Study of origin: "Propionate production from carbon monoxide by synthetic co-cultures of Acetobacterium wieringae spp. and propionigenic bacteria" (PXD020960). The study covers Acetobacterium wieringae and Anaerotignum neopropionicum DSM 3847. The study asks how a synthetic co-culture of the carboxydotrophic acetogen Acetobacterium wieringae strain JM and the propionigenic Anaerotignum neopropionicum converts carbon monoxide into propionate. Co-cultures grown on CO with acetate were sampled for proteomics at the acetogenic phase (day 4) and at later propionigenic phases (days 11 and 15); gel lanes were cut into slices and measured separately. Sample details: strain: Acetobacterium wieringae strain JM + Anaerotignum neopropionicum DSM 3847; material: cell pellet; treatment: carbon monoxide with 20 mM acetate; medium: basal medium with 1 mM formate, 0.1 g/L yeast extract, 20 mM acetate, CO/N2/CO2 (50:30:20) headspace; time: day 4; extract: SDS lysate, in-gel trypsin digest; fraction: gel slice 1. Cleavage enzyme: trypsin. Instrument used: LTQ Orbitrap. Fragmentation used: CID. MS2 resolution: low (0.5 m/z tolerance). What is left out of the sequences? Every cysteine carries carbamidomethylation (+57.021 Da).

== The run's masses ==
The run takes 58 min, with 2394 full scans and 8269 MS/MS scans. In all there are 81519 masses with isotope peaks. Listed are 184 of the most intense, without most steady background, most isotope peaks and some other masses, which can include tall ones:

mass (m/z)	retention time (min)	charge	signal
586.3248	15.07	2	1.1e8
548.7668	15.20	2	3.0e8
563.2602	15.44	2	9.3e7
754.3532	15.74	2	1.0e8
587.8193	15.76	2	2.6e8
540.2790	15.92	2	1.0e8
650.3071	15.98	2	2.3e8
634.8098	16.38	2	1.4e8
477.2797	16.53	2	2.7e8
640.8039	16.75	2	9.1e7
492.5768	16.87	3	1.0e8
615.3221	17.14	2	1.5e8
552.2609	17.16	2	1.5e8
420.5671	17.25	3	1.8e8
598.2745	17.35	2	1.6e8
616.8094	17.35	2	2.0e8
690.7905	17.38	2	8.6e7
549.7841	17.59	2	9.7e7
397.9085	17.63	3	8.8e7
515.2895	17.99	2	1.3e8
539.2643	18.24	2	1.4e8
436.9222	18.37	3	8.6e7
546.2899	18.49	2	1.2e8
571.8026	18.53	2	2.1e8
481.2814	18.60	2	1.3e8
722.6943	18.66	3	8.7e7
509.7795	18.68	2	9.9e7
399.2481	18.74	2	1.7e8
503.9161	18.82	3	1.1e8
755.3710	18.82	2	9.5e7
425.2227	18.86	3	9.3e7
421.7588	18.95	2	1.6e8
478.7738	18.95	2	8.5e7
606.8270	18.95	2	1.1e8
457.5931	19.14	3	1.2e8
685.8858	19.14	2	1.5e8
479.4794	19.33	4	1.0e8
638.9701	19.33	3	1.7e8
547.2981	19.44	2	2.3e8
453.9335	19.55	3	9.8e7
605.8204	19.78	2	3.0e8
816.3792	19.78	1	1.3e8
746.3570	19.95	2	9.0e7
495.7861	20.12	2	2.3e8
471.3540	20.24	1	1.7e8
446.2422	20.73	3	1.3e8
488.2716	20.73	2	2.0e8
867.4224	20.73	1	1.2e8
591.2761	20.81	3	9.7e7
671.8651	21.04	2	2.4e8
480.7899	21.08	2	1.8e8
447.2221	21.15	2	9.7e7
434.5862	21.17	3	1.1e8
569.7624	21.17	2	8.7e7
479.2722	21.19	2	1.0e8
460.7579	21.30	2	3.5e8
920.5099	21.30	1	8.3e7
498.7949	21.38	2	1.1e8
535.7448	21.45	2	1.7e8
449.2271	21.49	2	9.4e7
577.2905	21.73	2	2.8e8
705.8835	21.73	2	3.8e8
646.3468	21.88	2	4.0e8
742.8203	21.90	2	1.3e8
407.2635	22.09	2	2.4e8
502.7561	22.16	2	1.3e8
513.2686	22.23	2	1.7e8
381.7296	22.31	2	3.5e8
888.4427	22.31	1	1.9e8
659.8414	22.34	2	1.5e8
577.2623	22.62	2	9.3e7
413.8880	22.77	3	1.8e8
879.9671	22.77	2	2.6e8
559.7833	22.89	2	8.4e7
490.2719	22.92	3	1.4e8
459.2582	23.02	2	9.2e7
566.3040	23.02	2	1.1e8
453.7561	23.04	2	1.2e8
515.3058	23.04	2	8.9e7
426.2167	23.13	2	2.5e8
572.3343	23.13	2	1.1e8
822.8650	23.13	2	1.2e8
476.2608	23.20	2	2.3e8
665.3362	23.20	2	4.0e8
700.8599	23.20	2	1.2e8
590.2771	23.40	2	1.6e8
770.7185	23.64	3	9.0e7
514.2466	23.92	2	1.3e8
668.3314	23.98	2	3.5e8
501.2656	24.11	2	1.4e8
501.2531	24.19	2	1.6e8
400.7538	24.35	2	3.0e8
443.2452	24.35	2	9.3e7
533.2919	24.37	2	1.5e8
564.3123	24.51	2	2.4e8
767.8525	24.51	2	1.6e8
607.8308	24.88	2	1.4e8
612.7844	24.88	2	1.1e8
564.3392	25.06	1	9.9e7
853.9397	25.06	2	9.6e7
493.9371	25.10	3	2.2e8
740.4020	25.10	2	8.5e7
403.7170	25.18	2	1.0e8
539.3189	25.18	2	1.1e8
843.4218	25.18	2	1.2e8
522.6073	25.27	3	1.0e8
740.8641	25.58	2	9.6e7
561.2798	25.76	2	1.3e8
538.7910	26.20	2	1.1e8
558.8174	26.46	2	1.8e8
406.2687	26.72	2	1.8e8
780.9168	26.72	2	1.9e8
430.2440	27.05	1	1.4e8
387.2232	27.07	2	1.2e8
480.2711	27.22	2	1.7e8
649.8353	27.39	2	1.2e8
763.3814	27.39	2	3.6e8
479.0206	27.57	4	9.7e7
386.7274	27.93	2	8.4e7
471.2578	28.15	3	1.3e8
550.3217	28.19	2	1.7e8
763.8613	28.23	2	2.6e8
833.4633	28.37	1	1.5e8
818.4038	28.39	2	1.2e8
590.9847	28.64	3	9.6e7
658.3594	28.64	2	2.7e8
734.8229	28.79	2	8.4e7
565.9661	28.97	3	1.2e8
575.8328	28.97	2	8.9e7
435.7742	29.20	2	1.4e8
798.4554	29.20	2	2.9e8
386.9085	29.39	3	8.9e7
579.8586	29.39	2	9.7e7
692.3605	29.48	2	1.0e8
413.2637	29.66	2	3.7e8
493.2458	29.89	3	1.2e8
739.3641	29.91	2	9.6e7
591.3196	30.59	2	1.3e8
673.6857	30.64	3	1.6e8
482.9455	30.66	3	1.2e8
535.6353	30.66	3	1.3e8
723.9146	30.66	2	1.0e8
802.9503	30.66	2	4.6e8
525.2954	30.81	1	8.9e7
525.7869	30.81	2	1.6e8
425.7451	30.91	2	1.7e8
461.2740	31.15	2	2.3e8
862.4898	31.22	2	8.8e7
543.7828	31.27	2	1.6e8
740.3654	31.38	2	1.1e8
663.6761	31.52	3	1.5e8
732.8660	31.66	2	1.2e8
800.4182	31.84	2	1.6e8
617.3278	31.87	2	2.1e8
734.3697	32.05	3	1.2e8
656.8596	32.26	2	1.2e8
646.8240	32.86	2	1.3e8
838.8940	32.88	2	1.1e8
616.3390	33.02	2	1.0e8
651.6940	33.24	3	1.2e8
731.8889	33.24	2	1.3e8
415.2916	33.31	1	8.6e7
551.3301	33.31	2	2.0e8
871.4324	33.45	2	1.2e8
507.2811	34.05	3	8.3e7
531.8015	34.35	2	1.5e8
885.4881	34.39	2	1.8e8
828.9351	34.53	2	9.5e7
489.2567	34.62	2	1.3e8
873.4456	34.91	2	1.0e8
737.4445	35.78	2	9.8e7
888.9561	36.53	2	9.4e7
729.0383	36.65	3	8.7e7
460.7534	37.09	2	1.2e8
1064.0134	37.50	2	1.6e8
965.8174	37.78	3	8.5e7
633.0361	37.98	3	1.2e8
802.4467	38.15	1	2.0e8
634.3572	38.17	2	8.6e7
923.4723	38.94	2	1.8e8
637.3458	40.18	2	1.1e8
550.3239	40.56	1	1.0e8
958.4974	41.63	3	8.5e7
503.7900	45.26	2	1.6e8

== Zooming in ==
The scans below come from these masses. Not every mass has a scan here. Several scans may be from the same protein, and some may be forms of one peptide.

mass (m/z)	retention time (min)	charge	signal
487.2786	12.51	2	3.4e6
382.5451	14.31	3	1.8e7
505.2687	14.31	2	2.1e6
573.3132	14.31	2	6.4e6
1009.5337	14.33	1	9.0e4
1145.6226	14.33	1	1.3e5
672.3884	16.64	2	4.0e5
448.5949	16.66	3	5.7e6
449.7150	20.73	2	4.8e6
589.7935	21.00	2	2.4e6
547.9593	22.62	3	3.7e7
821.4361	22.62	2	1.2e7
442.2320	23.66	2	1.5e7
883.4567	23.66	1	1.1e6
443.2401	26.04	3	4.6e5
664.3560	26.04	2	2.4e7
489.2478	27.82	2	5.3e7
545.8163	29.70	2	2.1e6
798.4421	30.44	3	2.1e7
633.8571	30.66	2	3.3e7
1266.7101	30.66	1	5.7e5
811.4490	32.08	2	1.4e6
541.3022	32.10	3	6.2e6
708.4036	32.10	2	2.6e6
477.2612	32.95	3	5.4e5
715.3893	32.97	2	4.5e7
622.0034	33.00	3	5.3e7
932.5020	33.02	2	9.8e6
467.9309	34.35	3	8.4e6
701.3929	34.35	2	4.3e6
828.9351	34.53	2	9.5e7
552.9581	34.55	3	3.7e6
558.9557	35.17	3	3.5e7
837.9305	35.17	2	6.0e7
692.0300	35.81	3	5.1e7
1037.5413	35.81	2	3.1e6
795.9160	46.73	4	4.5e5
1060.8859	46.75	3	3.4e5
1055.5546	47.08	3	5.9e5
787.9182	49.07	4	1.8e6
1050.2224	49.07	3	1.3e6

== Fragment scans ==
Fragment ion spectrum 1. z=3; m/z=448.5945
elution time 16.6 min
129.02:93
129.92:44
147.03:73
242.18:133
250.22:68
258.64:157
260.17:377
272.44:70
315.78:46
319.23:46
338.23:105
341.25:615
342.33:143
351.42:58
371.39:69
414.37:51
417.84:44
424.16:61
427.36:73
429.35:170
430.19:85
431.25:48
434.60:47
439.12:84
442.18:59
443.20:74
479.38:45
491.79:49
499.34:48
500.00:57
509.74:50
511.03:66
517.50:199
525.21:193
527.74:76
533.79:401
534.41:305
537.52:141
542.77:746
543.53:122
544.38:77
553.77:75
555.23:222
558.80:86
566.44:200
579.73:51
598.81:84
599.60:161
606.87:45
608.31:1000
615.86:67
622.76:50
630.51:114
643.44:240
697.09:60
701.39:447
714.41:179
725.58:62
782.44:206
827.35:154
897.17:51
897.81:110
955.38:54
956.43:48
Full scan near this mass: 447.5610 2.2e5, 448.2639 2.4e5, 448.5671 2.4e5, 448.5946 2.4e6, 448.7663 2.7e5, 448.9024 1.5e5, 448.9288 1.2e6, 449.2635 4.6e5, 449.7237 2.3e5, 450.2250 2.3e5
Peak labels: 147.03 [y1 +K], 260.17 [y2 +L], 517.50 [y4 +KE], 630.51 [y5 +L], 315.78 [y5++], 701.39 [y6 +A], 351.42 [y6++], 897.81 [y8 +PV], 500.00 [y9++ +T], 608.31 [y11++ +GC], 643.44 [b6], 714.41 [b7 +A], 827.35 [b8 +L], 414.37 [b8++], 542.77 [b10++ +KE], 129.02 [y1-H2O], 242.18 [y2-H2O], 371.39 [y3-H2O], 499.34 [y4-H2O], 429.35 [b4-H2O], 533.79 [b10-H2O++], 599.60 [b11++ or y11-H2O++]
Possible sequences: {"KGCTPVALKELK": 0.99}
Source protein: Aldehyde-alcohol dehydrogenase (adhE, A0A136WFY6, Anaerotignum neopropionicum)

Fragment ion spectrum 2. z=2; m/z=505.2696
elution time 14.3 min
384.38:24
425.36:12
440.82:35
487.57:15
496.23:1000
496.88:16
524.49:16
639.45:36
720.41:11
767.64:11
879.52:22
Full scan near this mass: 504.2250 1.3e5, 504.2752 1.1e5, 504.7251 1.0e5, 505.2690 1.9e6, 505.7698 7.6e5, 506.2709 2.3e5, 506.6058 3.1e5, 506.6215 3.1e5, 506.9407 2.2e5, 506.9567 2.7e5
Peak labels: 425.36 [y3 +YSR], 639.45 [y5 +DV], 384.38 [y6++ +K], 440.82 [y7++ +L], 496.23 [parent-H2O++]
Possible sequences: {"ELKDVYSR": 0.95}
Source protein: Aldehyde-alcohol dehydrogenase (adhE, A0A136WFY6, Anaerotignum neopropionicum)

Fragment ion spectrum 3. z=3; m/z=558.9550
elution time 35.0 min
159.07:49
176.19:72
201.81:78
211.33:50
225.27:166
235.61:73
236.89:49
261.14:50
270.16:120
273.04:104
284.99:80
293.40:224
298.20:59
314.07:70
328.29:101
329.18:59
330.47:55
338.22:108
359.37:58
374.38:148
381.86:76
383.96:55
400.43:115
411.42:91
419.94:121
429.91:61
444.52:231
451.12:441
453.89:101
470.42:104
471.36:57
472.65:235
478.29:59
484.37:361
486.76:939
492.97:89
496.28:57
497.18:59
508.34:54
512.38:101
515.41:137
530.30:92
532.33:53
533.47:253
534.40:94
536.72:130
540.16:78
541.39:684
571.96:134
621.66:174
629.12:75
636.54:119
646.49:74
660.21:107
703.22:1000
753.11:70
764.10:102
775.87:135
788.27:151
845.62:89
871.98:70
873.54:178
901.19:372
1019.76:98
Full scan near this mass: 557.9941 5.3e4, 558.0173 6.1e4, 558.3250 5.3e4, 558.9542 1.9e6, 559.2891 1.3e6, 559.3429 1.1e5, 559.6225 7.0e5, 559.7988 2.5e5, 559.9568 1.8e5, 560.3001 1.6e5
Peak labels: 703.22 [y6], 444.52 [y8++ +LA], 508.34 [y9++ +Q], 660.21 [b6], 788.27 [b7 +Q], 451.12 [b8++ +L], 486.76 [b9++ +A], 515.41 [b10++ +G], 571.96 [b11++ +I], 636.54 [b12++ +E], 629.12 [y5-NH3]
Possible sequences: {"SPYQIAQLAGIECPK": 0.90}
Source protein: Aldehyde-alcohol dehydrogenase (adhE, A0A136WFY6, Anaerotignum neopropionicum)

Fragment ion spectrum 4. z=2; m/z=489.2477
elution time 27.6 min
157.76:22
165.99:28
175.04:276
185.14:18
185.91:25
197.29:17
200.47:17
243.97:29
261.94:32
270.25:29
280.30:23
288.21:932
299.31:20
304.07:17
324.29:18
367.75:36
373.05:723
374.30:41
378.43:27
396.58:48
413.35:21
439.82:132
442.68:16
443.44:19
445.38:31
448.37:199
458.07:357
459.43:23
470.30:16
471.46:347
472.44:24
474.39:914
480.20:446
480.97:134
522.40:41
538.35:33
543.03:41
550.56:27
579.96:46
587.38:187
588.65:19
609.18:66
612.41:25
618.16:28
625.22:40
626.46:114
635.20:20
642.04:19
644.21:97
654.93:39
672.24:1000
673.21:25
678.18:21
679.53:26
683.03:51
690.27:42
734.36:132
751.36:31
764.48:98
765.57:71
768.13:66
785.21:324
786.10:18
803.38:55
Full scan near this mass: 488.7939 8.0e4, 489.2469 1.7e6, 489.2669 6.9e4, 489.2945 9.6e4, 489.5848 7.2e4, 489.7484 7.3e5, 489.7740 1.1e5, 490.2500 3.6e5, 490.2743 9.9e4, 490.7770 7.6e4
Peak labels: 175.04 [y1 +R], 288.21 [y2 +L], 474.39 [y3 +W], 587.38 [y4 +L], 734.36 [y5 +M[+15.9949]], 367.75 [y5++], 690.27 [b5], 803.38 [b6 +L], 270.25 [y2-H2O], 373.05 [b3-H2O], 672.24 [b5-H2O], 480.20 [parent-H2O++]
Possible sequences: {"ENM[+15.9949]LWLR": 0.85, "none of these": 0.15}
Source protein: Aldehyde-alcohol dehydrogenase (adhE, A0A136WFY6, Anaerotignum neopropionicum)

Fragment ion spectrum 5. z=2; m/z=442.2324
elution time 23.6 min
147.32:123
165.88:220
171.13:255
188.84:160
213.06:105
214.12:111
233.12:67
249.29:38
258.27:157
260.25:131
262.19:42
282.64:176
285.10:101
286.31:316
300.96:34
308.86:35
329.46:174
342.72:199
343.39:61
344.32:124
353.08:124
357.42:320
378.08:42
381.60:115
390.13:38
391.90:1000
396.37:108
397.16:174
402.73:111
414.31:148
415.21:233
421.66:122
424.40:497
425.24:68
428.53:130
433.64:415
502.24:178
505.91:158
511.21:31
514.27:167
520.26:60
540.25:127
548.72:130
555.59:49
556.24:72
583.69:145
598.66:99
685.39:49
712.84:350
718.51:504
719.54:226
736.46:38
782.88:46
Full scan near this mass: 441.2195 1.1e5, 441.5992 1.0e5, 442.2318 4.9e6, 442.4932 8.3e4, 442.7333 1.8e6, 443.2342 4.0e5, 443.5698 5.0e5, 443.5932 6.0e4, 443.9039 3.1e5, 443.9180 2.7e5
Peak labels: 329.46 [y2 +YF], 428.53 [y3 +V], 685.39 [y5 +EK], 343.39 [y5++], 391.90 [y6++ +P], 555.59 [b5], 718.51 [b6 +Y], 171.13 [a2], 433.64 [parent-H2O++], 719.54 [b6 isotope]
Possible sequences: {"TPEKVYF": 0.95}
Source protein: Aldehyde-alcohol dehydrogenase (adhE, A0A136WFY6, Anaerotignum neopropionicum)

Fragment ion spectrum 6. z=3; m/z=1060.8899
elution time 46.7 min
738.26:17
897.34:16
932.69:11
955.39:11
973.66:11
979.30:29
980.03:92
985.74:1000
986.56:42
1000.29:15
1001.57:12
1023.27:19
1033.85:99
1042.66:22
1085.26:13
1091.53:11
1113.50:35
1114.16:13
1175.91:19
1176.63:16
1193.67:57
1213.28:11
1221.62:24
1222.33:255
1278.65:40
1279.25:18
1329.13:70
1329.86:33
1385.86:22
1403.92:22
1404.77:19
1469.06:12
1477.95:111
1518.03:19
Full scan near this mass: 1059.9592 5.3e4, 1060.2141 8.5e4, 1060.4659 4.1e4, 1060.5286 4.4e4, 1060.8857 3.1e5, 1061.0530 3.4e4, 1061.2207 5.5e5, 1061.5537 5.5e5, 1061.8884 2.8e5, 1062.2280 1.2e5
Peak labels: 1113.50 [y21++], 1193.67 [y22++ +C], 1222.33 [y23++ +G], 1278.65 [y24++ +L], 1329.13 [y25++ +T], 1385.86 [y26++ +L], 1477.95 [y28++ +PS], 985.74 [y28+++]
Possible sequences: {"LLPSLTLGCGSW[+31.9898]AGNAISHNVGIDELVNIK": 0.85, "none of these": 0.15}
Source protein: Aldehyde-alcohol dehydrogenase (adhE, A0A136WFY6, Anaerotignum neopropionicum)

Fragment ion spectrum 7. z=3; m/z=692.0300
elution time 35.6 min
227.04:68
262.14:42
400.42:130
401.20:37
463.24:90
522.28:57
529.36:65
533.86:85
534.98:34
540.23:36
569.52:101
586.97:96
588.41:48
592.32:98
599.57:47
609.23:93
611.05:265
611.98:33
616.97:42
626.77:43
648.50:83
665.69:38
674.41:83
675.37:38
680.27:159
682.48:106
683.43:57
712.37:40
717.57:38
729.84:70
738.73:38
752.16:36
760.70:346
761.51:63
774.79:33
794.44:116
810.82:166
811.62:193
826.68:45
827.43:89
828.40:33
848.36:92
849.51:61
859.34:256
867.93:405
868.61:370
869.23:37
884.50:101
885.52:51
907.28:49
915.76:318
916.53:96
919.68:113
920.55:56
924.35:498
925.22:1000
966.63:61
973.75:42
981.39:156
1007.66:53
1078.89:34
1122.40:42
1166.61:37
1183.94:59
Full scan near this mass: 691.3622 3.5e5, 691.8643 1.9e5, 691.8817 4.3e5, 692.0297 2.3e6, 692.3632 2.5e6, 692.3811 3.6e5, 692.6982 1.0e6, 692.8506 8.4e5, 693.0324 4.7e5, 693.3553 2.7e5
Peak labels: 712.37 [y5], 827.43 [y6 +D], 884.50 [y7 +G], 760.70 [y14++], 867.93 [y16++ +NT], 924.35 [y17++ +I], 981.39 [y18++ +L], 227.04 [b2 +IL], 586.97 [b12-H2O++], 810.82 [y15++ or b16-H2O++], 828.40 [y6 isotope], 885.52 [y7 isotope]
Possible sequences: {"ILINTPSSHGGIGDLYNFR": 0.99}
Source protein: Aldehyde-alcohol dehydrogenase (adhE, A0A136WFY6, Anaerotignum neopropionicum)

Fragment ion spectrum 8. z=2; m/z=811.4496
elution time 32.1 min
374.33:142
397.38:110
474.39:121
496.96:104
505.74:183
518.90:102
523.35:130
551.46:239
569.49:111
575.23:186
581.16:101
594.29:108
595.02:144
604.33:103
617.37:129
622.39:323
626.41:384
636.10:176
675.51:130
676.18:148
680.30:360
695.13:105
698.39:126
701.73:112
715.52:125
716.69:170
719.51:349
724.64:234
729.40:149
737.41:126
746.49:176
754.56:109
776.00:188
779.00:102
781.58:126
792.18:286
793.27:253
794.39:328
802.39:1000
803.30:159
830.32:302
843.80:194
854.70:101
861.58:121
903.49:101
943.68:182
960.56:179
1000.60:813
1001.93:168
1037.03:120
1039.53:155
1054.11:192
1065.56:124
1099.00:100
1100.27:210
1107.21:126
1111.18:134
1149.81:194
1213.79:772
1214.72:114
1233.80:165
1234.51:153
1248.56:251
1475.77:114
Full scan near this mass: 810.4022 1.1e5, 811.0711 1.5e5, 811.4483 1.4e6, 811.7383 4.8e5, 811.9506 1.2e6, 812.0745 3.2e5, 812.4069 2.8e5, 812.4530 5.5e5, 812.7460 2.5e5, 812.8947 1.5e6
Peak labels: 374.33 [y3 +NIK], 715.52 [y6 +ELV], 830.32 [y7 +D], 943.68 [y8 +I], 1000.60 [y9 +G], 1213.79 [y11 +NV], 676.18 [y12++ +H], 719.51 [y13++ +S], 776.00 [y14++ +I], 523.35 [b5], 622.39 [b6 +V], 1149.81 [b11], 1248.56 [b12 +V], 1475.77 [b14 +NI], 569.49 [y5-NH3], 698.39 [y6-NH3], 604.33 [b6-H2O], 594.29 [a6], 802.39 [parent-H2O++], 1214.72 [y11 isotope]
Possible sequences: {"AISHNVGIDELVNIK": 0.99}
Source protein: Aldehyde-alcohol dehydrogenase (adhE, A0A136WFY6, Anaerotignum neopropionicum)

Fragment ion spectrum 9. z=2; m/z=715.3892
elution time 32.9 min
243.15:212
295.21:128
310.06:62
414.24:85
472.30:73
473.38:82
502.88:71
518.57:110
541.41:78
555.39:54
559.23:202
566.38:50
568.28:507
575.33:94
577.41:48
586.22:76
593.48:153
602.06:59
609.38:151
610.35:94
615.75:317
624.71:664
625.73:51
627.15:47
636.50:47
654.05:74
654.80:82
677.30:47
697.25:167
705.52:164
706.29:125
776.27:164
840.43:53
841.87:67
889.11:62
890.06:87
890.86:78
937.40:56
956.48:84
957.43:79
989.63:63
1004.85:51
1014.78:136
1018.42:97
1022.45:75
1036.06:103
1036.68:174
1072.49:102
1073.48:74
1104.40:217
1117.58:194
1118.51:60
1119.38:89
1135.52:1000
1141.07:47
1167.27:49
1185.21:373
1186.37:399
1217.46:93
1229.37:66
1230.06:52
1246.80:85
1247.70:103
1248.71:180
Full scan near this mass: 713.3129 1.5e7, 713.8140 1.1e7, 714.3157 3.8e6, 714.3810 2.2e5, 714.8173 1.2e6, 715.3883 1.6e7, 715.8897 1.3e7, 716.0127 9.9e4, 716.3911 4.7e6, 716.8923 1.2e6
Peak labels: 295.21 [y2 +LY], 776.27 [y7], 1104.40 [y11], 1217.46 [y12 +I], 609.38 [y12++], 555.39 [b6], 1036.68 [b11], 1135.52 [b12 +V], 568.28 [b12++], 1248.71 [b13 +L], 624.71 [b13++], 1018.42 [b11-H2O], 1117.58 [b12-H2O], 1118.51 [b12-H2O isotope]
Possible sequences: {"LVIDGGVGHTSVLY": 0.99}
Source protein: Aldehyde-alcohol dehydrogenase (adhE, A0A136WFY6, Anaerotignum neopropionicum)

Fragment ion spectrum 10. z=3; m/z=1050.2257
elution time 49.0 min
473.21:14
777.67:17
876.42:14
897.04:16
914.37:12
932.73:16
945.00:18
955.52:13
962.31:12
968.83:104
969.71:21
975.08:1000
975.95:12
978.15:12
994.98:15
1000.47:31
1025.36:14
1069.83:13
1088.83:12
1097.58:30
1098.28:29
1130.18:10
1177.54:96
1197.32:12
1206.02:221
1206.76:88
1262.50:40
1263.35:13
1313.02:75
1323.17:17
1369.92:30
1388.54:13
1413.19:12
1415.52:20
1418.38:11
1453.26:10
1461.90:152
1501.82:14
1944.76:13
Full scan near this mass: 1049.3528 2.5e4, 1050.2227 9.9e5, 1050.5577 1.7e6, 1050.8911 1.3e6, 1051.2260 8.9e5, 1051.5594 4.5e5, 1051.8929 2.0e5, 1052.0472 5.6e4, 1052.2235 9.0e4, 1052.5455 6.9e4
Compared with scan 6, this peptide measures about 31.99 Da lighter. Shifted by that mass, divided by the ion's charge: that scan's y21++ to 1097.58, y22++ to 1177.54, y23++ to 1206.02, y24++ to 1262.50, y25++ to 1313.02.
Peak labels: 1000.47 [y9], 1097.58 [y21++], 1177.54 [y22++ +C], 1206.02 [y23++ +G], 1262.50 [y24++ +L], 1313.02 [y25++ +T], 1369.92 [y26++ +L], 1461.90 [y28++ +PS], 975.08 [y28+++], 968.83 [b19++ or y28-H2O+++]
Possible sequences: {"LLPSLTLGCGSWAGNAISHNVGIDELVNIK": 0.99}
Source protein: Aldehyde-alcohol dehydrogenase (adhE, A0A136WFY6, Anaerotignum neopropionicum)

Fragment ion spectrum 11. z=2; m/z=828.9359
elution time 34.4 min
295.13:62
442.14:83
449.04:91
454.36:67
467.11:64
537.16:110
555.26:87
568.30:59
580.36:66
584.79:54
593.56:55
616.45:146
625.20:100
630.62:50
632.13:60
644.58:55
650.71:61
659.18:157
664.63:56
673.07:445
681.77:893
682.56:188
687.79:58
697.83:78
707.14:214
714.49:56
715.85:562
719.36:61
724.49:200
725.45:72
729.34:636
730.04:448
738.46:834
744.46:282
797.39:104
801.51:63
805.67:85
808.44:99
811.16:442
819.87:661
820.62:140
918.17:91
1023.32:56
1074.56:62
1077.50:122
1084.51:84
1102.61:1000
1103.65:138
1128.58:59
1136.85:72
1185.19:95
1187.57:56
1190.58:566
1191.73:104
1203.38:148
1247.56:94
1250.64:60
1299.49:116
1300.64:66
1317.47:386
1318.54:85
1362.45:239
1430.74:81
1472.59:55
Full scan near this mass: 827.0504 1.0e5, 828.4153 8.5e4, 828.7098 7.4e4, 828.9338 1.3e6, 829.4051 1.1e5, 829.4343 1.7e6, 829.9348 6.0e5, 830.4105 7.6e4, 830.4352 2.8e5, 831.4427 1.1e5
Relative to scan 7, the neutral mass is about 417.21 Da lighter. Shifted by that mass, divided by the ion's charge: scan 7's y5 to 295.13 (y2 here), y7 to 467.11 (y4 here), y16++ to 659.18 (y13++ here), y17++ to 715.85 (y14++ here).
Peak labels: 295.13 [y2 +LY], 467.11 [y4 +GD], 580.36 [y5 +I], 918.17 [y9], 1102.61 [y11 +PS], 1203.38 [y12 +T], 1317.47 [y13 +N], 659.18 [y13++], 1430.74 [y14 +I], 715.85 [y14++], 454.36 [b4], 555.26 [b5 +T], 1077.50 [b11], 1190.58 [b12 +I], 1247.56 [b13 +G], 1362.45 [b14 +D], 681.77 [b14++], 738.46 [b15++ +L], 449.04 [y4-H2O], 1084.51 [y11-H2O], 1299.49 [y13-H2O], 537.16 [b5-H2O], 808.44 [b8-H2O], 819.87 [parent-H2O++], 1103.65 [y11 isotope], 1191.73 [b12 isotope], 1318.54 [y13 isotope]
Possible sequences: {"ILINTPSSHGGIGDLY": 0.99}
Source protein: Aldehyde-alcohol dehydrogenase (adhE, A0A136WFY6, Anaerotignum neopropionicum)

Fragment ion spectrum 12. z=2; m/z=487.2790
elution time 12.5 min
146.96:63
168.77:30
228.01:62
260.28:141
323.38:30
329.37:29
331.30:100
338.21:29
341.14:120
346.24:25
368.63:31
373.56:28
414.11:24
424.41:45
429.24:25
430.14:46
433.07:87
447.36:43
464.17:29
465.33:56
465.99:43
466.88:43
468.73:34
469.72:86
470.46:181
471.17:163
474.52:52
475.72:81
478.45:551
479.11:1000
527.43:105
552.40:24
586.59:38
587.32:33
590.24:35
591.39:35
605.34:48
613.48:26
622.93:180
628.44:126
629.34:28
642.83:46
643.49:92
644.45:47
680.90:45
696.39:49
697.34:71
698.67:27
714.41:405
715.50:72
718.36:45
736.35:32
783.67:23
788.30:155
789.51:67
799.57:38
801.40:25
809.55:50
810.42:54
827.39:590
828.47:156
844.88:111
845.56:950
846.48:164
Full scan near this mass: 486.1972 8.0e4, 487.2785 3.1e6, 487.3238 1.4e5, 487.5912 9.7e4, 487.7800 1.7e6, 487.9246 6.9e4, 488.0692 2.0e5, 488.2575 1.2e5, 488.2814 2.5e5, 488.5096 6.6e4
Relative to scan 1, the neutral mass is about 370.22 Da lighter. Shared peaks include that scan's b6, b7, b8 and y2. Moved by the same mass: that scan's y6 to 331.30 (y3 here), y8 to 527.43 (y5 here).
Peak labels: 260.28 [y2 +LK], 331.30 [y3 +A], 527.43 [y5 +PV], 628.44 [y6 +T], 845.56 [y8 +GC], 346.24 [b3 +KGC], 447.36 [b4 +T], 643.49 [b6 +PV], 714.41 [b7 +A], 827.39 [b8 +L], 429.24 [b4-H2O], 430.14 [b4-NH3], 696.39 [b7-H2O], 697.34 [b7-NH3], 809.55 [b8-H2O], 810.42 [b8-NH3], 478.45 [parent-H2O++], 629.34 [y6 isotope], 644.45 [b6 isotope], 715.50 [b7 isotope], 846.48 [y8 isotope]
Possible sequences: {"KGCTPVALK": 0.99}
Source protein: Aldehyde-alcohol dehydrogenase (adhE, A0A136WFY6, Anaerotignum neopropionicum)

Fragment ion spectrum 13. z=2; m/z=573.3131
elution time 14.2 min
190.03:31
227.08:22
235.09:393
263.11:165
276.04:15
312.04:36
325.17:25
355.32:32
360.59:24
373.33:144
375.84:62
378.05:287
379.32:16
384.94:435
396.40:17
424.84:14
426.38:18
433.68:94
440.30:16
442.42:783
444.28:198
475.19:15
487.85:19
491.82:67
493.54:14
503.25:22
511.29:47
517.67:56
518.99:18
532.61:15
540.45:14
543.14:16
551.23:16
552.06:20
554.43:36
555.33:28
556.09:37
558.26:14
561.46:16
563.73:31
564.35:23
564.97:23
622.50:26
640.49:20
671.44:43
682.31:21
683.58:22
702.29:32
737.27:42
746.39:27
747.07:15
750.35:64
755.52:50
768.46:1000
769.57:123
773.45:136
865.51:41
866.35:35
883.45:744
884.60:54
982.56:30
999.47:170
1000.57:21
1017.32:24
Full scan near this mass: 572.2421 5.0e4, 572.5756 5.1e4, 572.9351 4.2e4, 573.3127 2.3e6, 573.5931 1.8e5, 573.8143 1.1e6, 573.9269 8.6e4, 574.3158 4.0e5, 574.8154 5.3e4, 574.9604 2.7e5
Peak labels: 373.33 [y3 +PEK], 444.28 [y4 +A], 671.44 [y6 +VK], 768.46 [y7 +P], 384.94 [y7++], 883.45 [y8 +D], 442.42 [y8++], 263.11 [b2 +YV], 378.05 [b3 +D], 702.29 [b6 +PVK], 773.45 [b7 +A], 999.47 [b9 +PE], 554.43 [y5-H2O], 750.35 [y7-H2O], 865.51 [y8-H2O], 755.52 [b7-H2O], 235.09 [a2], 564.35 [parent-H2O++], 769.57 [y7 isotope], 884.60 [y8 isotope], 1000.57 [b9 isotope]
Possible sequences: {"YVDPVKAPEK": 0.99}
Source protein: Aldehyde-alcohol dehydrogenase (adhE, A0A136WFY6, Anaerotignum neopropionicum)

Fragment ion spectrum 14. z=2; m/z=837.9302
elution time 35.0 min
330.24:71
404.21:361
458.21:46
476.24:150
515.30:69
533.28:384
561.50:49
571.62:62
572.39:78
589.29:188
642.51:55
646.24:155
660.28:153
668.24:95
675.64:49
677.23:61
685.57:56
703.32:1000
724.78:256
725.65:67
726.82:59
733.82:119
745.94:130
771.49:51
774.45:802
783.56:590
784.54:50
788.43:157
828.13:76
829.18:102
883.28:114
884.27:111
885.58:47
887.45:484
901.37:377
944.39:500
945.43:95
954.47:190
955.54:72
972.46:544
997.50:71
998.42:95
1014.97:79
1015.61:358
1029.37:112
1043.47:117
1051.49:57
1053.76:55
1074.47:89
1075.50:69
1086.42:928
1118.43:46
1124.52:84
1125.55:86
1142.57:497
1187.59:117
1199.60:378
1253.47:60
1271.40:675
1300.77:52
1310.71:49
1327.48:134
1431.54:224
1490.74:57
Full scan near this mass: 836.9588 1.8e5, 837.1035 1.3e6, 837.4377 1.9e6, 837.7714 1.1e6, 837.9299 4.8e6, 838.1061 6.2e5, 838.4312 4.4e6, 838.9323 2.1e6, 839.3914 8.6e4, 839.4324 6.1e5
The same neutral mass as scan 3, in a different charge state and at about the same time. The peaks in common include scan 3's b6, b7 and y6.
Peak labels: 404.21 [y3 +CPK], 533.28 [y4 +E], 646.24 [y5 +I], 703.32 [y6 +G], 774.45 [y7 +A], 887.45 [y8 +L], 1015.61 [y9 +Q], 1086.42 [y10 +A], 1199.60 [y11 +I], 1327.48 [y12 +Q], 1490.74 [y13 +Y], 745.94 [y13++], 476.24 [b4], 589.29 [b5 +I], 660.28 [b6 +A], 788.43 [b7 +Q], 901.37 [b8 +L], 972.46 [b9 +A], 1029.37 [b10 +G], 1142.57 [b11 +I], 1271.40 [b12 +E], 1431.54 [b13 +C], 515.30 [y4-H2O], 997.50 [y9-H2O], 998.42 [y9-NH3], 1310.71 [y12-NH3], 330.24 [b3-H2O], 458.21 [b4-H2O], 572.39 [b5-NH3], 771.49 [b7-NH3], 883.28 [b8-H2O], 954.47 [b9-H2O], 1124.52 [b11-H2O], 1125.55 [b11-NH3], 1253.47 [b12-H2O], 829.18 [parent-H2O++]
Possible sequences: {"SPYQIAQLAGIECPK": 0.99}
Source protein: Aldehyde-alcohol dehydrogenase (adhE, A0A136WFY6, Anaerotignum neopropionicum)

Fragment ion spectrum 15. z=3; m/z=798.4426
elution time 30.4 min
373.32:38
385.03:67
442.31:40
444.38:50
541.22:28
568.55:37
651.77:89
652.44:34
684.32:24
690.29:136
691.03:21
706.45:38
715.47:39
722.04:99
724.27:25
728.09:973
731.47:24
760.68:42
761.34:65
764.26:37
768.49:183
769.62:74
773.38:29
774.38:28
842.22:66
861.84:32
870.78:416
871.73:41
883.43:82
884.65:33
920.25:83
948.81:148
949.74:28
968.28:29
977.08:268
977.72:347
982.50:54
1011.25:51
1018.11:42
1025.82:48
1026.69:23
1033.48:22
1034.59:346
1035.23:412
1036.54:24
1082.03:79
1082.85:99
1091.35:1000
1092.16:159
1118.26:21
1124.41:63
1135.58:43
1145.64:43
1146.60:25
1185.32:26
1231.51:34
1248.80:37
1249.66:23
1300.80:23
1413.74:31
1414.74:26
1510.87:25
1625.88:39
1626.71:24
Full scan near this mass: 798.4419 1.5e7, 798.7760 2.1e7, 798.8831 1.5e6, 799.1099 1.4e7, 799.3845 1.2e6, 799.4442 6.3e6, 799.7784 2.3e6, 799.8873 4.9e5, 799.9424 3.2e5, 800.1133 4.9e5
Compared with scan 9, this peptide measures about 963.54 Da heavier. The peaks in common include that scan's b11, b12, b12++ and b13. Shifted by that mass, divided by the ion's charge: that scan's y12++ to 1091.35 (y21++ here).
Peak labels: 373.32 [y3 +PEK], 444.38 [y4 +A], 768.49 [y7 +PVK], 883.43 [y8 +D], 442.31 [y8++], 982.50 [y9 +V], 1145.64 [y10 +Y], 773.38 [y14++], 842.22 [y15++ +H], 870.78 [y16++ +G], 920.25 [y17++ +V], 948.81 [y18++ +G], 977.08 [y19++ +G], 651.77 [y19+++], 1034.59 [y20++ +D], 690.29 [y20+++], 1091.35 [y21++ +I], 728.09 [y21+++], 1036.54 [b11], 1135.58 [b12 +V], 568.55 [b12++], 1248.80 [b13 +L], 706.45 [b14++ +Y], 1510.87 [b15 +V], 1625.88 [b16 +D], 1011.25 [b20++], 769.62 [y7 isotope], 1146.60 [y10 isotope], 1249.66 [b13 isotope], 1626.71 [b16 isotope]
Possible sequences: {"LVIDGGVGHTSVLYVDPVKAPEK": 0.99}
Source protein: Aldehyde-alcohol dehydrogenase (adhE, A0A136WFY6, Anaerotignum neopropionicum)

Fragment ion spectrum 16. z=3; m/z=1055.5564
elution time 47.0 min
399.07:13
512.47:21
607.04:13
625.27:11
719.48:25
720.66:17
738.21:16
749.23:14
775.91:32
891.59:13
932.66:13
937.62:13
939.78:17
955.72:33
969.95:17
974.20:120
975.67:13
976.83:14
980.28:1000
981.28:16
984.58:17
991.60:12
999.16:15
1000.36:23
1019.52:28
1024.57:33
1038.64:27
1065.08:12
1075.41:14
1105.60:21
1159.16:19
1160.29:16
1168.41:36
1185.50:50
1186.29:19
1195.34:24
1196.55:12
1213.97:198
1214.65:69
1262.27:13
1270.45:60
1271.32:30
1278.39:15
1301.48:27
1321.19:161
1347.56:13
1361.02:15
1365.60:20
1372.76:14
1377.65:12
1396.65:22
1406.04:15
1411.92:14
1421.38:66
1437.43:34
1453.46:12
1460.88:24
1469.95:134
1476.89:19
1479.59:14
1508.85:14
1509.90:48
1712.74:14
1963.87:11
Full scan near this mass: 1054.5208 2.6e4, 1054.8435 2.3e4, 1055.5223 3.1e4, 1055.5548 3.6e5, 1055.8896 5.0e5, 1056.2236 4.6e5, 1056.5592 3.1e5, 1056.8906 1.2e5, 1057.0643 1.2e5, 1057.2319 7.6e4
Relative to scan 10, the neutral mass is about 15.99 Da heavier. Shared peaks include that scan's y9. Shifted by that mass, divided by the ion's charge: that scan's y21++ to 1105.60, y22++ to 1185.50, y23++ to 1213.97, y24++ to 1270.45, y25++ to 1321.19.
Peak labels: 1000.36 [y9], 1437.43 [y13], 719.48 [y13++], 775.91 [y14++ +I], 1105.60 [y21++], 1185.50 [y22++ +C], 1213.97 [y23++ +G], 1270.45 [y24++ +L], 1321.19 [y25++ +T], 1421.38 [y27++ +SL], 1469.95 [y28++ +P], 980.28 [y28+++], 1301.48 [b12], 1168.41 [b23++], 1396.65 [b27++], 1509.90 [b29++ +NI], 974.20 [y28-H2O+++]
Possible sequences: {"LLPSLTLGCGSW[+15.9949]AGNAISHNVGIDELVNIK": 0.70, "none of these": 0.30}
Source protein: Aldehyde-alcohol dehydrogenase (adhE, A0A136WFY6, Anaerotignum neopropionicum), if the peptide is right

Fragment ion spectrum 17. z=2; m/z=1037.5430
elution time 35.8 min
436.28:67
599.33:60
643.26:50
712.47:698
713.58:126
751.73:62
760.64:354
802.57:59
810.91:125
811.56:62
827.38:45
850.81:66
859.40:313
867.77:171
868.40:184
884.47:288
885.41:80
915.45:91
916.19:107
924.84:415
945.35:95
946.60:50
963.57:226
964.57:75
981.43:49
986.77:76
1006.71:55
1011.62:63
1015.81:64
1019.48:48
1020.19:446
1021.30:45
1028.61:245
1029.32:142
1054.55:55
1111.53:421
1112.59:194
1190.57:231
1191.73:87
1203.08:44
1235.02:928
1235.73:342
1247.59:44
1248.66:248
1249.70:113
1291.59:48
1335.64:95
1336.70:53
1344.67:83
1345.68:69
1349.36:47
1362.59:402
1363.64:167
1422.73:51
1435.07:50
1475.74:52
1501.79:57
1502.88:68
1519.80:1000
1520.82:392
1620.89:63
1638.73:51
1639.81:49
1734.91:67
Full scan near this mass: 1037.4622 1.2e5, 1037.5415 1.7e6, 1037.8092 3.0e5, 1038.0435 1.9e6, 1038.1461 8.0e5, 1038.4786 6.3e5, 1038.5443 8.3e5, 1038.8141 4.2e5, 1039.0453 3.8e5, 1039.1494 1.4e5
The same neutral mass as scan 7, in a different charge state and at about the same time. Recurring here: scan 7's y5, y6, y7, y14++ and y17++.
Peak labels: 599.33 [y4], 712.47 [y5 +L], 827.38 [y6 +D], 884.47 [y7 +G], 1054.55 [y9 +GI], 1111.53 [y10 +G], 1248.66 [y11 +H], 1335.64 [y12 +S], 1422.73 [y13 +S], 1519.80 [y14 +P], 760.64 [y14++], 810.91 [y15++ +T], 924.84 [y17++ +IN], 963.57 [b9], 1190.57 [b12 +GGI], 1247.59 [b13 +G], 1362.59 [b14 +D], 1475.74 [b15 +L], 1638.73 [b16 +Y], 1501.79 [y14-H2O], 1502.88 [y14-NH3], 915.45 [y17-H2O++], 946.60 [b9-NH3], 1344.67 [b14-H2O], 1028.61 [parent-H2O++], 713.58 [y5 isotope], 885.41 [y7 isotope], 964.57 [b9 isotope], 1112.59 [y10 isotope], 1191.73 [b12 isotope], 1249.70 [y11 isotope], 1336.70 [y12 isotope], 1363.64 [b14 isotope], 1520.82 [y14 isotope], 1639.81 [b16 isotope]
Possible sequences: {"ILINTPSSHGGIGDLYNFR": 0.99}
Source protein: Aldehyde-alcohol dehydrogenase (adhE, A0A136WFY6, Anaerotignum neopropionicum)

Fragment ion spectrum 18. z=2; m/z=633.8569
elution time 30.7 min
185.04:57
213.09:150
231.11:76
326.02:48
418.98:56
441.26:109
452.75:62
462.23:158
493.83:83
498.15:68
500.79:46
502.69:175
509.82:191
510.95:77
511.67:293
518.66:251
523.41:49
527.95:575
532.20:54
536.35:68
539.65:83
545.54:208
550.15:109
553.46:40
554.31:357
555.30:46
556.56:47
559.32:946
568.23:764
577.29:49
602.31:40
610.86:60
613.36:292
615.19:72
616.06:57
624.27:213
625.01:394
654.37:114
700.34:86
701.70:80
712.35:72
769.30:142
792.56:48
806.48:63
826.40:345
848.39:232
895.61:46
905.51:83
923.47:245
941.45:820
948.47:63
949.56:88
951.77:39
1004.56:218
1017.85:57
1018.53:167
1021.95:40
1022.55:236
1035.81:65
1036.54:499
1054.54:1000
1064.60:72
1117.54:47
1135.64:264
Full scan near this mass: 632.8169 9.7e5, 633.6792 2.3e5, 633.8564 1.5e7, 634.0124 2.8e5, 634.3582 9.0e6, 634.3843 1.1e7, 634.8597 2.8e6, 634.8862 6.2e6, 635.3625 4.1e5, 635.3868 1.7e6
Compared with scan 9, this peptide measures about 163.06 Da lighter. Shared peaks include that scan's b6, b11 and b12. Moved by the same mass, divided by the ion's charge: that scan's y7 to 613.36 (y6 here), y11 to 941.45 (y10 here), y12 to 1054.54 (y11 here), y12++ to 527.95 (y11++ here).
Peak labels: 231.11 [y2 +VL], 613.36 [y6], 712.35 [y7 +V], 769.30 [y8 +G], 826.40 [y9 +G], 941.45 [y10 +D], 1054.54 [y11 +I], 527.95 [y11++], 577.29 [y12++ +V], 213.09 [b2 +LV], 441.26 [b4 +ID], 498.15 [b5 +G], 555.30 [b6 +G], 654.37 [b7 +V], 848.39 [b9 +GH], 949.56 [b10 +T], 1036.54 [b11 +S], 1135.64 [b12 +V], 923.47 [y10-H2O], 462.23 [y10-H2O++], 1018.53 [b11-H2O], 1117.54 [b12-H2O], 518.66 [b11++ or y11-H2O++], 568.23 [b12++ or y12-H2O++], 625.01 [parent-H2O++]
Possible sequences: {"LVIDGGVGHTSVL": 0.99}
Source protein: Aldehyde-alcohol dehydrogenase (adhE, A0A136WFY6, Anaerotignum neopropionicum)

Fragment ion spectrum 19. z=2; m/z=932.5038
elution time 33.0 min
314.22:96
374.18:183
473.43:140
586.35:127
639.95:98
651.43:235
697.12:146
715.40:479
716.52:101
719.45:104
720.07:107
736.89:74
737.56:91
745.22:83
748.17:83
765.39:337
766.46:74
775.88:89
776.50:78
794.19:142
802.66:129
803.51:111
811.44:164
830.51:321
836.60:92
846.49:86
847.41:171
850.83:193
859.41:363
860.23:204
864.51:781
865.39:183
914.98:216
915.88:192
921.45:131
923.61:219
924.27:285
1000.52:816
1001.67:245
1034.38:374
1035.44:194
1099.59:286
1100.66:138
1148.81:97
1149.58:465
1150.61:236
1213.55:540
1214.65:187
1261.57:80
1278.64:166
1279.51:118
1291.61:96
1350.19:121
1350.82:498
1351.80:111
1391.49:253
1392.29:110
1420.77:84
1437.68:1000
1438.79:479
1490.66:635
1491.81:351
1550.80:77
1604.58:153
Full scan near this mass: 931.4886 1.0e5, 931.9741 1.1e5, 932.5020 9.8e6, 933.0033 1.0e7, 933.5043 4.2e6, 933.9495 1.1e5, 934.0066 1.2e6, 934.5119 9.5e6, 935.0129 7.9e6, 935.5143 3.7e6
Compared with scan 8, the neutral mass is about 242.11 Da heavier. Recurring here: that scan's y3, y6, y7, y9, y11, y13++ and y14++. Shifted by that mass: scan 8's b5 to 765.39 (b8 here), b6 to 864.51 (b9 here), b11 to 1391.49 (b14 here), b12 to 1490.66 (b15 here).
Peak labels: 374.18 [y3 +NIK], 473.43 [y4 +V], 586.35 [y5 +L], 715.40 [y6 +E], 830.51 [y7 +D], 1000.52 [y9 +GI], 1099.59 [y10 +V], 1213.55 [y11 +N], 1350.82 [y12 +H], 1437.68 [y13 +S], 719.45 [y13++], 1550.80 [y14 +I], 775.88 [y14++], 811.44 [y15++ +A], 314.22 [b4], 651.43 [b7 +ISH], 765.39 [b8 +N], 864.51 [b9 +V], 921.45 [b10 +G], 1034.38 [b11 +I], 1149.58 [b12 +D], 1278.64 [b13 +E], 639.95 [b13++], 1391.49 [b14 +L], 1490.66 [b15 +V], 1604.58 [b16 +N], 1420.77 [y13-NH3], 748.17 [b8-NH3], 846.49 [b9-H2O], 847.41 [b9-NH3], 1261.57 [b13-NH3], 736.89 [b15-H2O++], 859.41 [b17++ or y16-H2O++], 923.61 [parent-H2O++], 924.27 [parent-NH3++], 716.52 [y6 isotope], 766.46 [b8 isotope], 865.39 [b9 isotope], 1001.67 [y9 isotope], 1035.44 [b11 isotope], 1100.66 [y10 isotope], 1150.61 [b12 isotope], 1214.65 [y11 isotope], 1279.51 [b13 isotope], 1351.80 [y12 isotope], 1392.29 [b14 isotope], 1438.79 [y13 isotope], 1491.81 [b15 isotope]
Possible sequences: {"AGNAISHNVGIDELVNIK": 0.99}
Source protein: Aldehyde-alcohol dehydrogenase (adhE, A0A136WFY6, Anaerotignum neopropionicum)

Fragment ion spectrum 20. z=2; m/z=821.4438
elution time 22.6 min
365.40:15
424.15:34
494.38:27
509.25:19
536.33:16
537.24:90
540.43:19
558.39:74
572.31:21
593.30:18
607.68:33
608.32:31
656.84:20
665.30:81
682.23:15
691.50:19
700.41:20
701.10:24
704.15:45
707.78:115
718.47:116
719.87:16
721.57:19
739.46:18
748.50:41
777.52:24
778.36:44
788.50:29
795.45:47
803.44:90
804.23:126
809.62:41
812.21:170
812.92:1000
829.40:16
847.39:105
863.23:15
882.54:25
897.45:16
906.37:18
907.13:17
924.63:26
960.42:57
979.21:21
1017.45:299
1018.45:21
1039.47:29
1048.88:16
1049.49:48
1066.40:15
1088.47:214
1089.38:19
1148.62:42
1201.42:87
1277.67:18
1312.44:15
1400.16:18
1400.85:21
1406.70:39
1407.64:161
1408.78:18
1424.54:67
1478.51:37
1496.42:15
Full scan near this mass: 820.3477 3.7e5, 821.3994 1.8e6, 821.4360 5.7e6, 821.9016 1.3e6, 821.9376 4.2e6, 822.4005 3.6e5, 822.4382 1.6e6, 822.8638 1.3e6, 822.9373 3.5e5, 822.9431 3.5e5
Peak labels: 558.39 [y5], 718.47 [y6 +C], 847.39 [y7 +E], 960.42 [y8 +I], 1017.45 [y9 +G], 1088.47 [y10 +A], 1201.42 [y11 +L], 795.45 [b8], 924.63 [b9 +E], 1424.54 [b13], 700.41 [y6-H2O], 424.15 [b4-NH3], 537.24 [b5-NH3], 608.32 [b6-NH3], 777.52 [b8-H2O], 778.36 [b8-NH3], 1406.70 [b13-H2O], 1407.64 [b13-NH3], 665.30 [b7-NH3 or y12++], 812.92 [parent-H2O++], 1018.45 [y9 isotope], 1089.38 [y10 isotope], 1408.78 [b13-NH3 isotope]
Possible sequences: {"QIAQLAGIECPKDAK": 0.90}
Source protein: Aldehyde-alcohol dehydrogenase (adhE, A0A136WFY6, Anaerotignum neopropionicum)

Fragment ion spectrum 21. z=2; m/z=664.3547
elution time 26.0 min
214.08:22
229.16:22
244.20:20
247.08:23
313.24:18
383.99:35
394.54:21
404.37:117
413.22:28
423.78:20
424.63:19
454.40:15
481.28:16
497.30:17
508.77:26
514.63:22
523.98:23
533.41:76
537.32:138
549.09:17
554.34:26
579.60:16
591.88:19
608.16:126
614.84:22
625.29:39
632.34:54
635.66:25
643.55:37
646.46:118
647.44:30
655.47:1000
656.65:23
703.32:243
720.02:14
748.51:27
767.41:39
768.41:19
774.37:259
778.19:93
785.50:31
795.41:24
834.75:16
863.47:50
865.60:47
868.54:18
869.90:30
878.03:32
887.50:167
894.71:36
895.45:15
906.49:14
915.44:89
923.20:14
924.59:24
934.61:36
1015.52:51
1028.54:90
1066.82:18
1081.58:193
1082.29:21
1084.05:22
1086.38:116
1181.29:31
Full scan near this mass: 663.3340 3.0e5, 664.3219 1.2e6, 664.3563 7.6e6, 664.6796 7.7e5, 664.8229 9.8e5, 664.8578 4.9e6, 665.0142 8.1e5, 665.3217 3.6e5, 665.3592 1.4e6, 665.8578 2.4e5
Relative to scan 20, the neutral mass is about 314.18 Da lighter. The peaks in common include that scan's b8 and b9. Moved by the same mass: that scan's y5 to 244.20 (y2 here), y6 to 404.37 (y3 here), y7 to 533.41 (y4 here), y8 to 646.46 (y5 here), y9 to 703.32 (y6 here).
Peak labels: 244.20 [y2 +PK], 404.37 [y3 +C], 533.41 [y4 +E], 646.46 [y5 +I], 703.32 [y6 +G], 774.37 [y7 +A], 887.50 [y8 +L], 1015.52 [y9 +Q], 1086.38 [y10 +A], 554.34 [b5], 625.29 [b6 +A], 795.41 [b8 +GI], 924.59 [b9 +E], 537.32 [b5-NH3], 608.16 [b6-NH3], 214.08 [a2], 413.22 [a4], 655.47 [parent-H2O++], 647.44 [y5 isotope]
Possible sequences: {"QIAQLAGIECPK": 0.99}
Source protein: Aldehyde-alcohol dehydrogenase (adhE, A0A136WFY6, Anaerotignum neopropionicum)

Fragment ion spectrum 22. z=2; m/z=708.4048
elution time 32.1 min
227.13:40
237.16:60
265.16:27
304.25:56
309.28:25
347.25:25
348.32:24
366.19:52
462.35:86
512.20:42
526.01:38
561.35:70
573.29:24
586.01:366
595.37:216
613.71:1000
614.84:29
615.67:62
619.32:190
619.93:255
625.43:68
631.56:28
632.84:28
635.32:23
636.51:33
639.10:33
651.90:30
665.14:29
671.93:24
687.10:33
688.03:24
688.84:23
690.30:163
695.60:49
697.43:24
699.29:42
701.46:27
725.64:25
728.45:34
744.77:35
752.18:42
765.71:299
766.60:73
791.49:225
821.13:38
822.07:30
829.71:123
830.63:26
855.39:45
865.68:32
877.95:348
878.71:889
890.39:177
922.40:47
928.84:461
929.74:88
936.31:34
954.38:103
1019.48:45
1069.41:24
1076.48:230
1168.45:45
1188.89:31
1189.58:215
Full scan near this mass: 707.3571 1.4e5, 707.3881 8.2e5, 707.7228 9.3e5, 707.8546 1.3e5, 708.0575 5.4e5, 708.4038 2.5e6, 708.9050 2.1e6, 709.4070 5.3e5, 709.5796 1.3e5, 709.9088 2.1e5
Peak labels: 347.25 [y3 +VTK], 462.35 [y4 +D], 561.35 [y5 +V], 690.30 [y6 +E], 791.49 [y7 +T], 890.39 [y8 +V], 1019.48 [y9 +E], 1076.48 [y10 +G], 1189.58 [y11 +I], 595.37 [y11++], 651.90 [y12++ +L], 227.13 [b2 +IL], 625.43 [b6], 855.39 [b8 +TE], 954.38 [b9 +V], 1069.41 [b10 +D]
Possible sequences: {"ILIGEVTEVDVTK": 0.99}
Source protein: Aldehyde-alcohol dehydrogenase (adhE, A0A136WFY6, Anaerotignum neopropionicum)

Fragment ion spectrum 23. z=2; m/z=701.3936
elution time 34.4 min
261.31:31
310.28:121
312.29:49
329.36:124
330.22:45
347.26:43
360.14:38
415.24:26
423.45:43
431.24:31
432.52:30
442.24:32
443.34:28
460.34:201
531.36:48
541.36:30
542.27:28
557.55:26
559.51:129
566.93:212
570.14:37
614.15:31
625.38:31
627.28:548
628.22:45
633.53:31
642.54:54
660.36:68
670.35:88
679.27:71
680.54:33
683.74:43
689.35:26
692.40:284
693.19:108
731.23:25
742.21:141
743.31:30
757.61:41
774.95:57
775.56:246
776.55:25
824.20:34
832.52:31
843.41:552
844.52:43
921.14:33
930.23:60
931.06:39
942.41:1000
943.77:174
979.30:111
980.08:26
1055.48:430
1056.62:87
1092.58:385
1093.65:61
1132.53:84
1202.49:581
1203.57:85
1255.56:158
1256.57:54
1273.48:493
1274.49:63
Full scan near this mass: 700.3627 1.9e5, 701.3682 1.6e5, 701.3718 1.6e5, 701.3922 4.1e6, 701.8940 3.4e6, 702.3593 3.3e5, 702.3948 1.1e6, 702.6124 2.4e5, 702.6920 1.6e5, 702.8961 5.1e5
Peak labels: 310.28 [y2 +YK], 570.14 [y4 +FL], 627.28 [y5 +G], 742.21 [y6 +D], 843.41 [y7 +T], 942.41 [y8 +V], 1055.48 [y9 +I], 1202.49 [y10 +F], 1273.48 [y11 +A], 347.26 [b3 +KAF], 460.34 [b4 +I], 559.51 [b5 +V], 660.36 [b6 +T], 775.56 [b7 +D], 832.52 [b8 +G], 979.30 [b9 +F], 1092.58 [b10 +L], 1255.56 [b11 +Y], 329.36 [b3-H2O], 442.24 [b4-H2O], 541.36 [b5-H2O], 531.36 [a5], 692.40 [parent-H2O++], 628.22 [y5 isotope], 743.31 [y6 isotope], 776.55 [b7 isotope], 844.52 [y7 isotope], 1056.62 [y9 isotope], 1093.65 [b10 isotope], 1203.57 [y10 isotope], 1274.49 [y11 isotope]
Possible sequences: {"KAFIVTDGFLYK": 0.99}
Source protein: Aldehyde-alcohol dehydrogenase (adhE, A0A136WFY6, Anaerotignum neopropionicum)

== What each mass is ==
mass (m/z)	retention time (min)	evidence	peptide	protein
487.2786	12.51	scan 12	KGCTPVALK	adhE
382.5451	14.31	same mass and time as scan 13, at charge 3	YVDPVKAPEK	adhE
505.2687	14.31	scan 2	ELKDVYSR	adhE
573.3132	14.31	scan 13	YVDPVKAPEK	adhE
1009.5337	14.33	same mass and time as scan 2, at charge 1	ELKDVYSR	adhE
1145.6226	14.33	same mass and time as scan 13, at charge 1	YVDPVKAPEK	adhE
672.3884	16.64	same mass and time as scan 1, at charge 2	KGCTPVALKELK	adhE
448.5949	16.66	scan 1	KGCTPVALKELK	adhE
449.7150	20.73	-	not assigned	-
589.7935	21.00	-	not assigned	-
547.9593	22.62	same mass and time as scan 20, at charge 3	QIAQLAGIECPKDAK	adhE
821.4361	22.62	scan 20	QIAQLAGIECPKDAK	adhE
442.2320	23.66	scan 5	TPEKVYF	adhE
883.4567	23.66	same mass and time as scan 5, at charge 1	TPEKVYF	adhE
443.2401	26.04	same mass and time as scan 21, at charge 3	QIAQLAGIECPK	adhE
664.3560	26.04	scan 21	QIAQLAGIECPK	adhE
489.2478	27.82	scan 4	ENM[+15.9949]LWLR	adhE
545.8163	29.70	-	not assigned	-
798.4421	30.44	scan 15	LVIDGGVGHTSVLYVDPVKAPEK	adhE
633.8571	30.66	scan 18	LVIDGGVGHTSVL	adhE
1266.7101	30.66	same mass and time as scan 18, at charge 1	LVIDGGVGHTSVL	adhE
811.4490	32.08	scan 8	AISHNVGIDELVNIK	adhE
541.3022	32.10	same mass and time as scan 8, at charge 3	AISHNVGIDELVNIK	adhE
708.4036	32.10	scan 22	ILIGEVTEVDVTK	adhE
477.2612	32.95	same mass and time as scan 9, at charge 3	LVIDGGVGHTSVLY	adhE
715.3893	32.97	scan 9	LVIDGGVGHTSVLY	adhE
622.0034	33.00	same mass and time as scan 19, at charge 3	AGNAISHNVGIDELVNIK	adhE
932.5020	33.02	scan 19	AGNAISHNVGIDELVNIK	adhE
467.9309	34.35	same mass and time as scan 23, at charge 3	KAFIVTDGFLYK	adhE
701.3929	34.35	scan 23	KAFIVTDGFLYK	adhE
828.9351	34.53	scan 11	ILINTPSSHGGIGDLY	adhE
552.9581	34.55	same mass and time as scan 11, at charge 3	ILINTPSSHGGIGDLY	adhE
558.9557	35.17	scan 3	SPYQIAQLAGIECPK	adhE
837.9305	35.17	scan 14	SPYQIAQLAGIECPK	adhE
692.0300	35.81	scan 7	ILINTPSSHGGIGDLYNFR	adhE
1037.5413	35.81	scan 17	ILINTPSSHGGIGDLYNFR	adhE
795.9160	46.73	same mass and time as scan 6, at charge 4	LLPSLTLGCGSW[+31.9898]AGNAISHNVGIDELVNIK	adhE
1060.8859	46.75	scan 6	LLPSLTLGCGSW[+31.9898]AGNAISHNVGIDELVNIK	adhE
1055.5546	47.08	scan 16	LLPSLTLGCGSW[+15.9949]AGNAISHNVGIDELVNIK (uncertain)	adhE, if the peptide is right
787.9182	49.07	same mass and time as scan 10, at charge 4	LLPSLTLGCGSWAGNAISHNVGIDELVNIK	adhE
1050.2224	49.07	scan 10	LLPSLTLGCGSWAGNAISHNVGIDELVNIK	adhE

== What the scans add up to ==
- Scans 1, 2, 3, 4, 5, 6, 7, 8, 9, 10, 11, 12, 13, 14, 15, 17, 18, 19, 20, 21, 22 and 23: 19 peptides of Aldehyde-alcohol dehydrogenase (adhE, A0A136WFY6, Anaerotignum neopropionicum). These scans cover residues 315-345, 375-397, 410-458, 465-478, 480-496 and 498-509 of its 880 residues. Scan 16 may belong here too.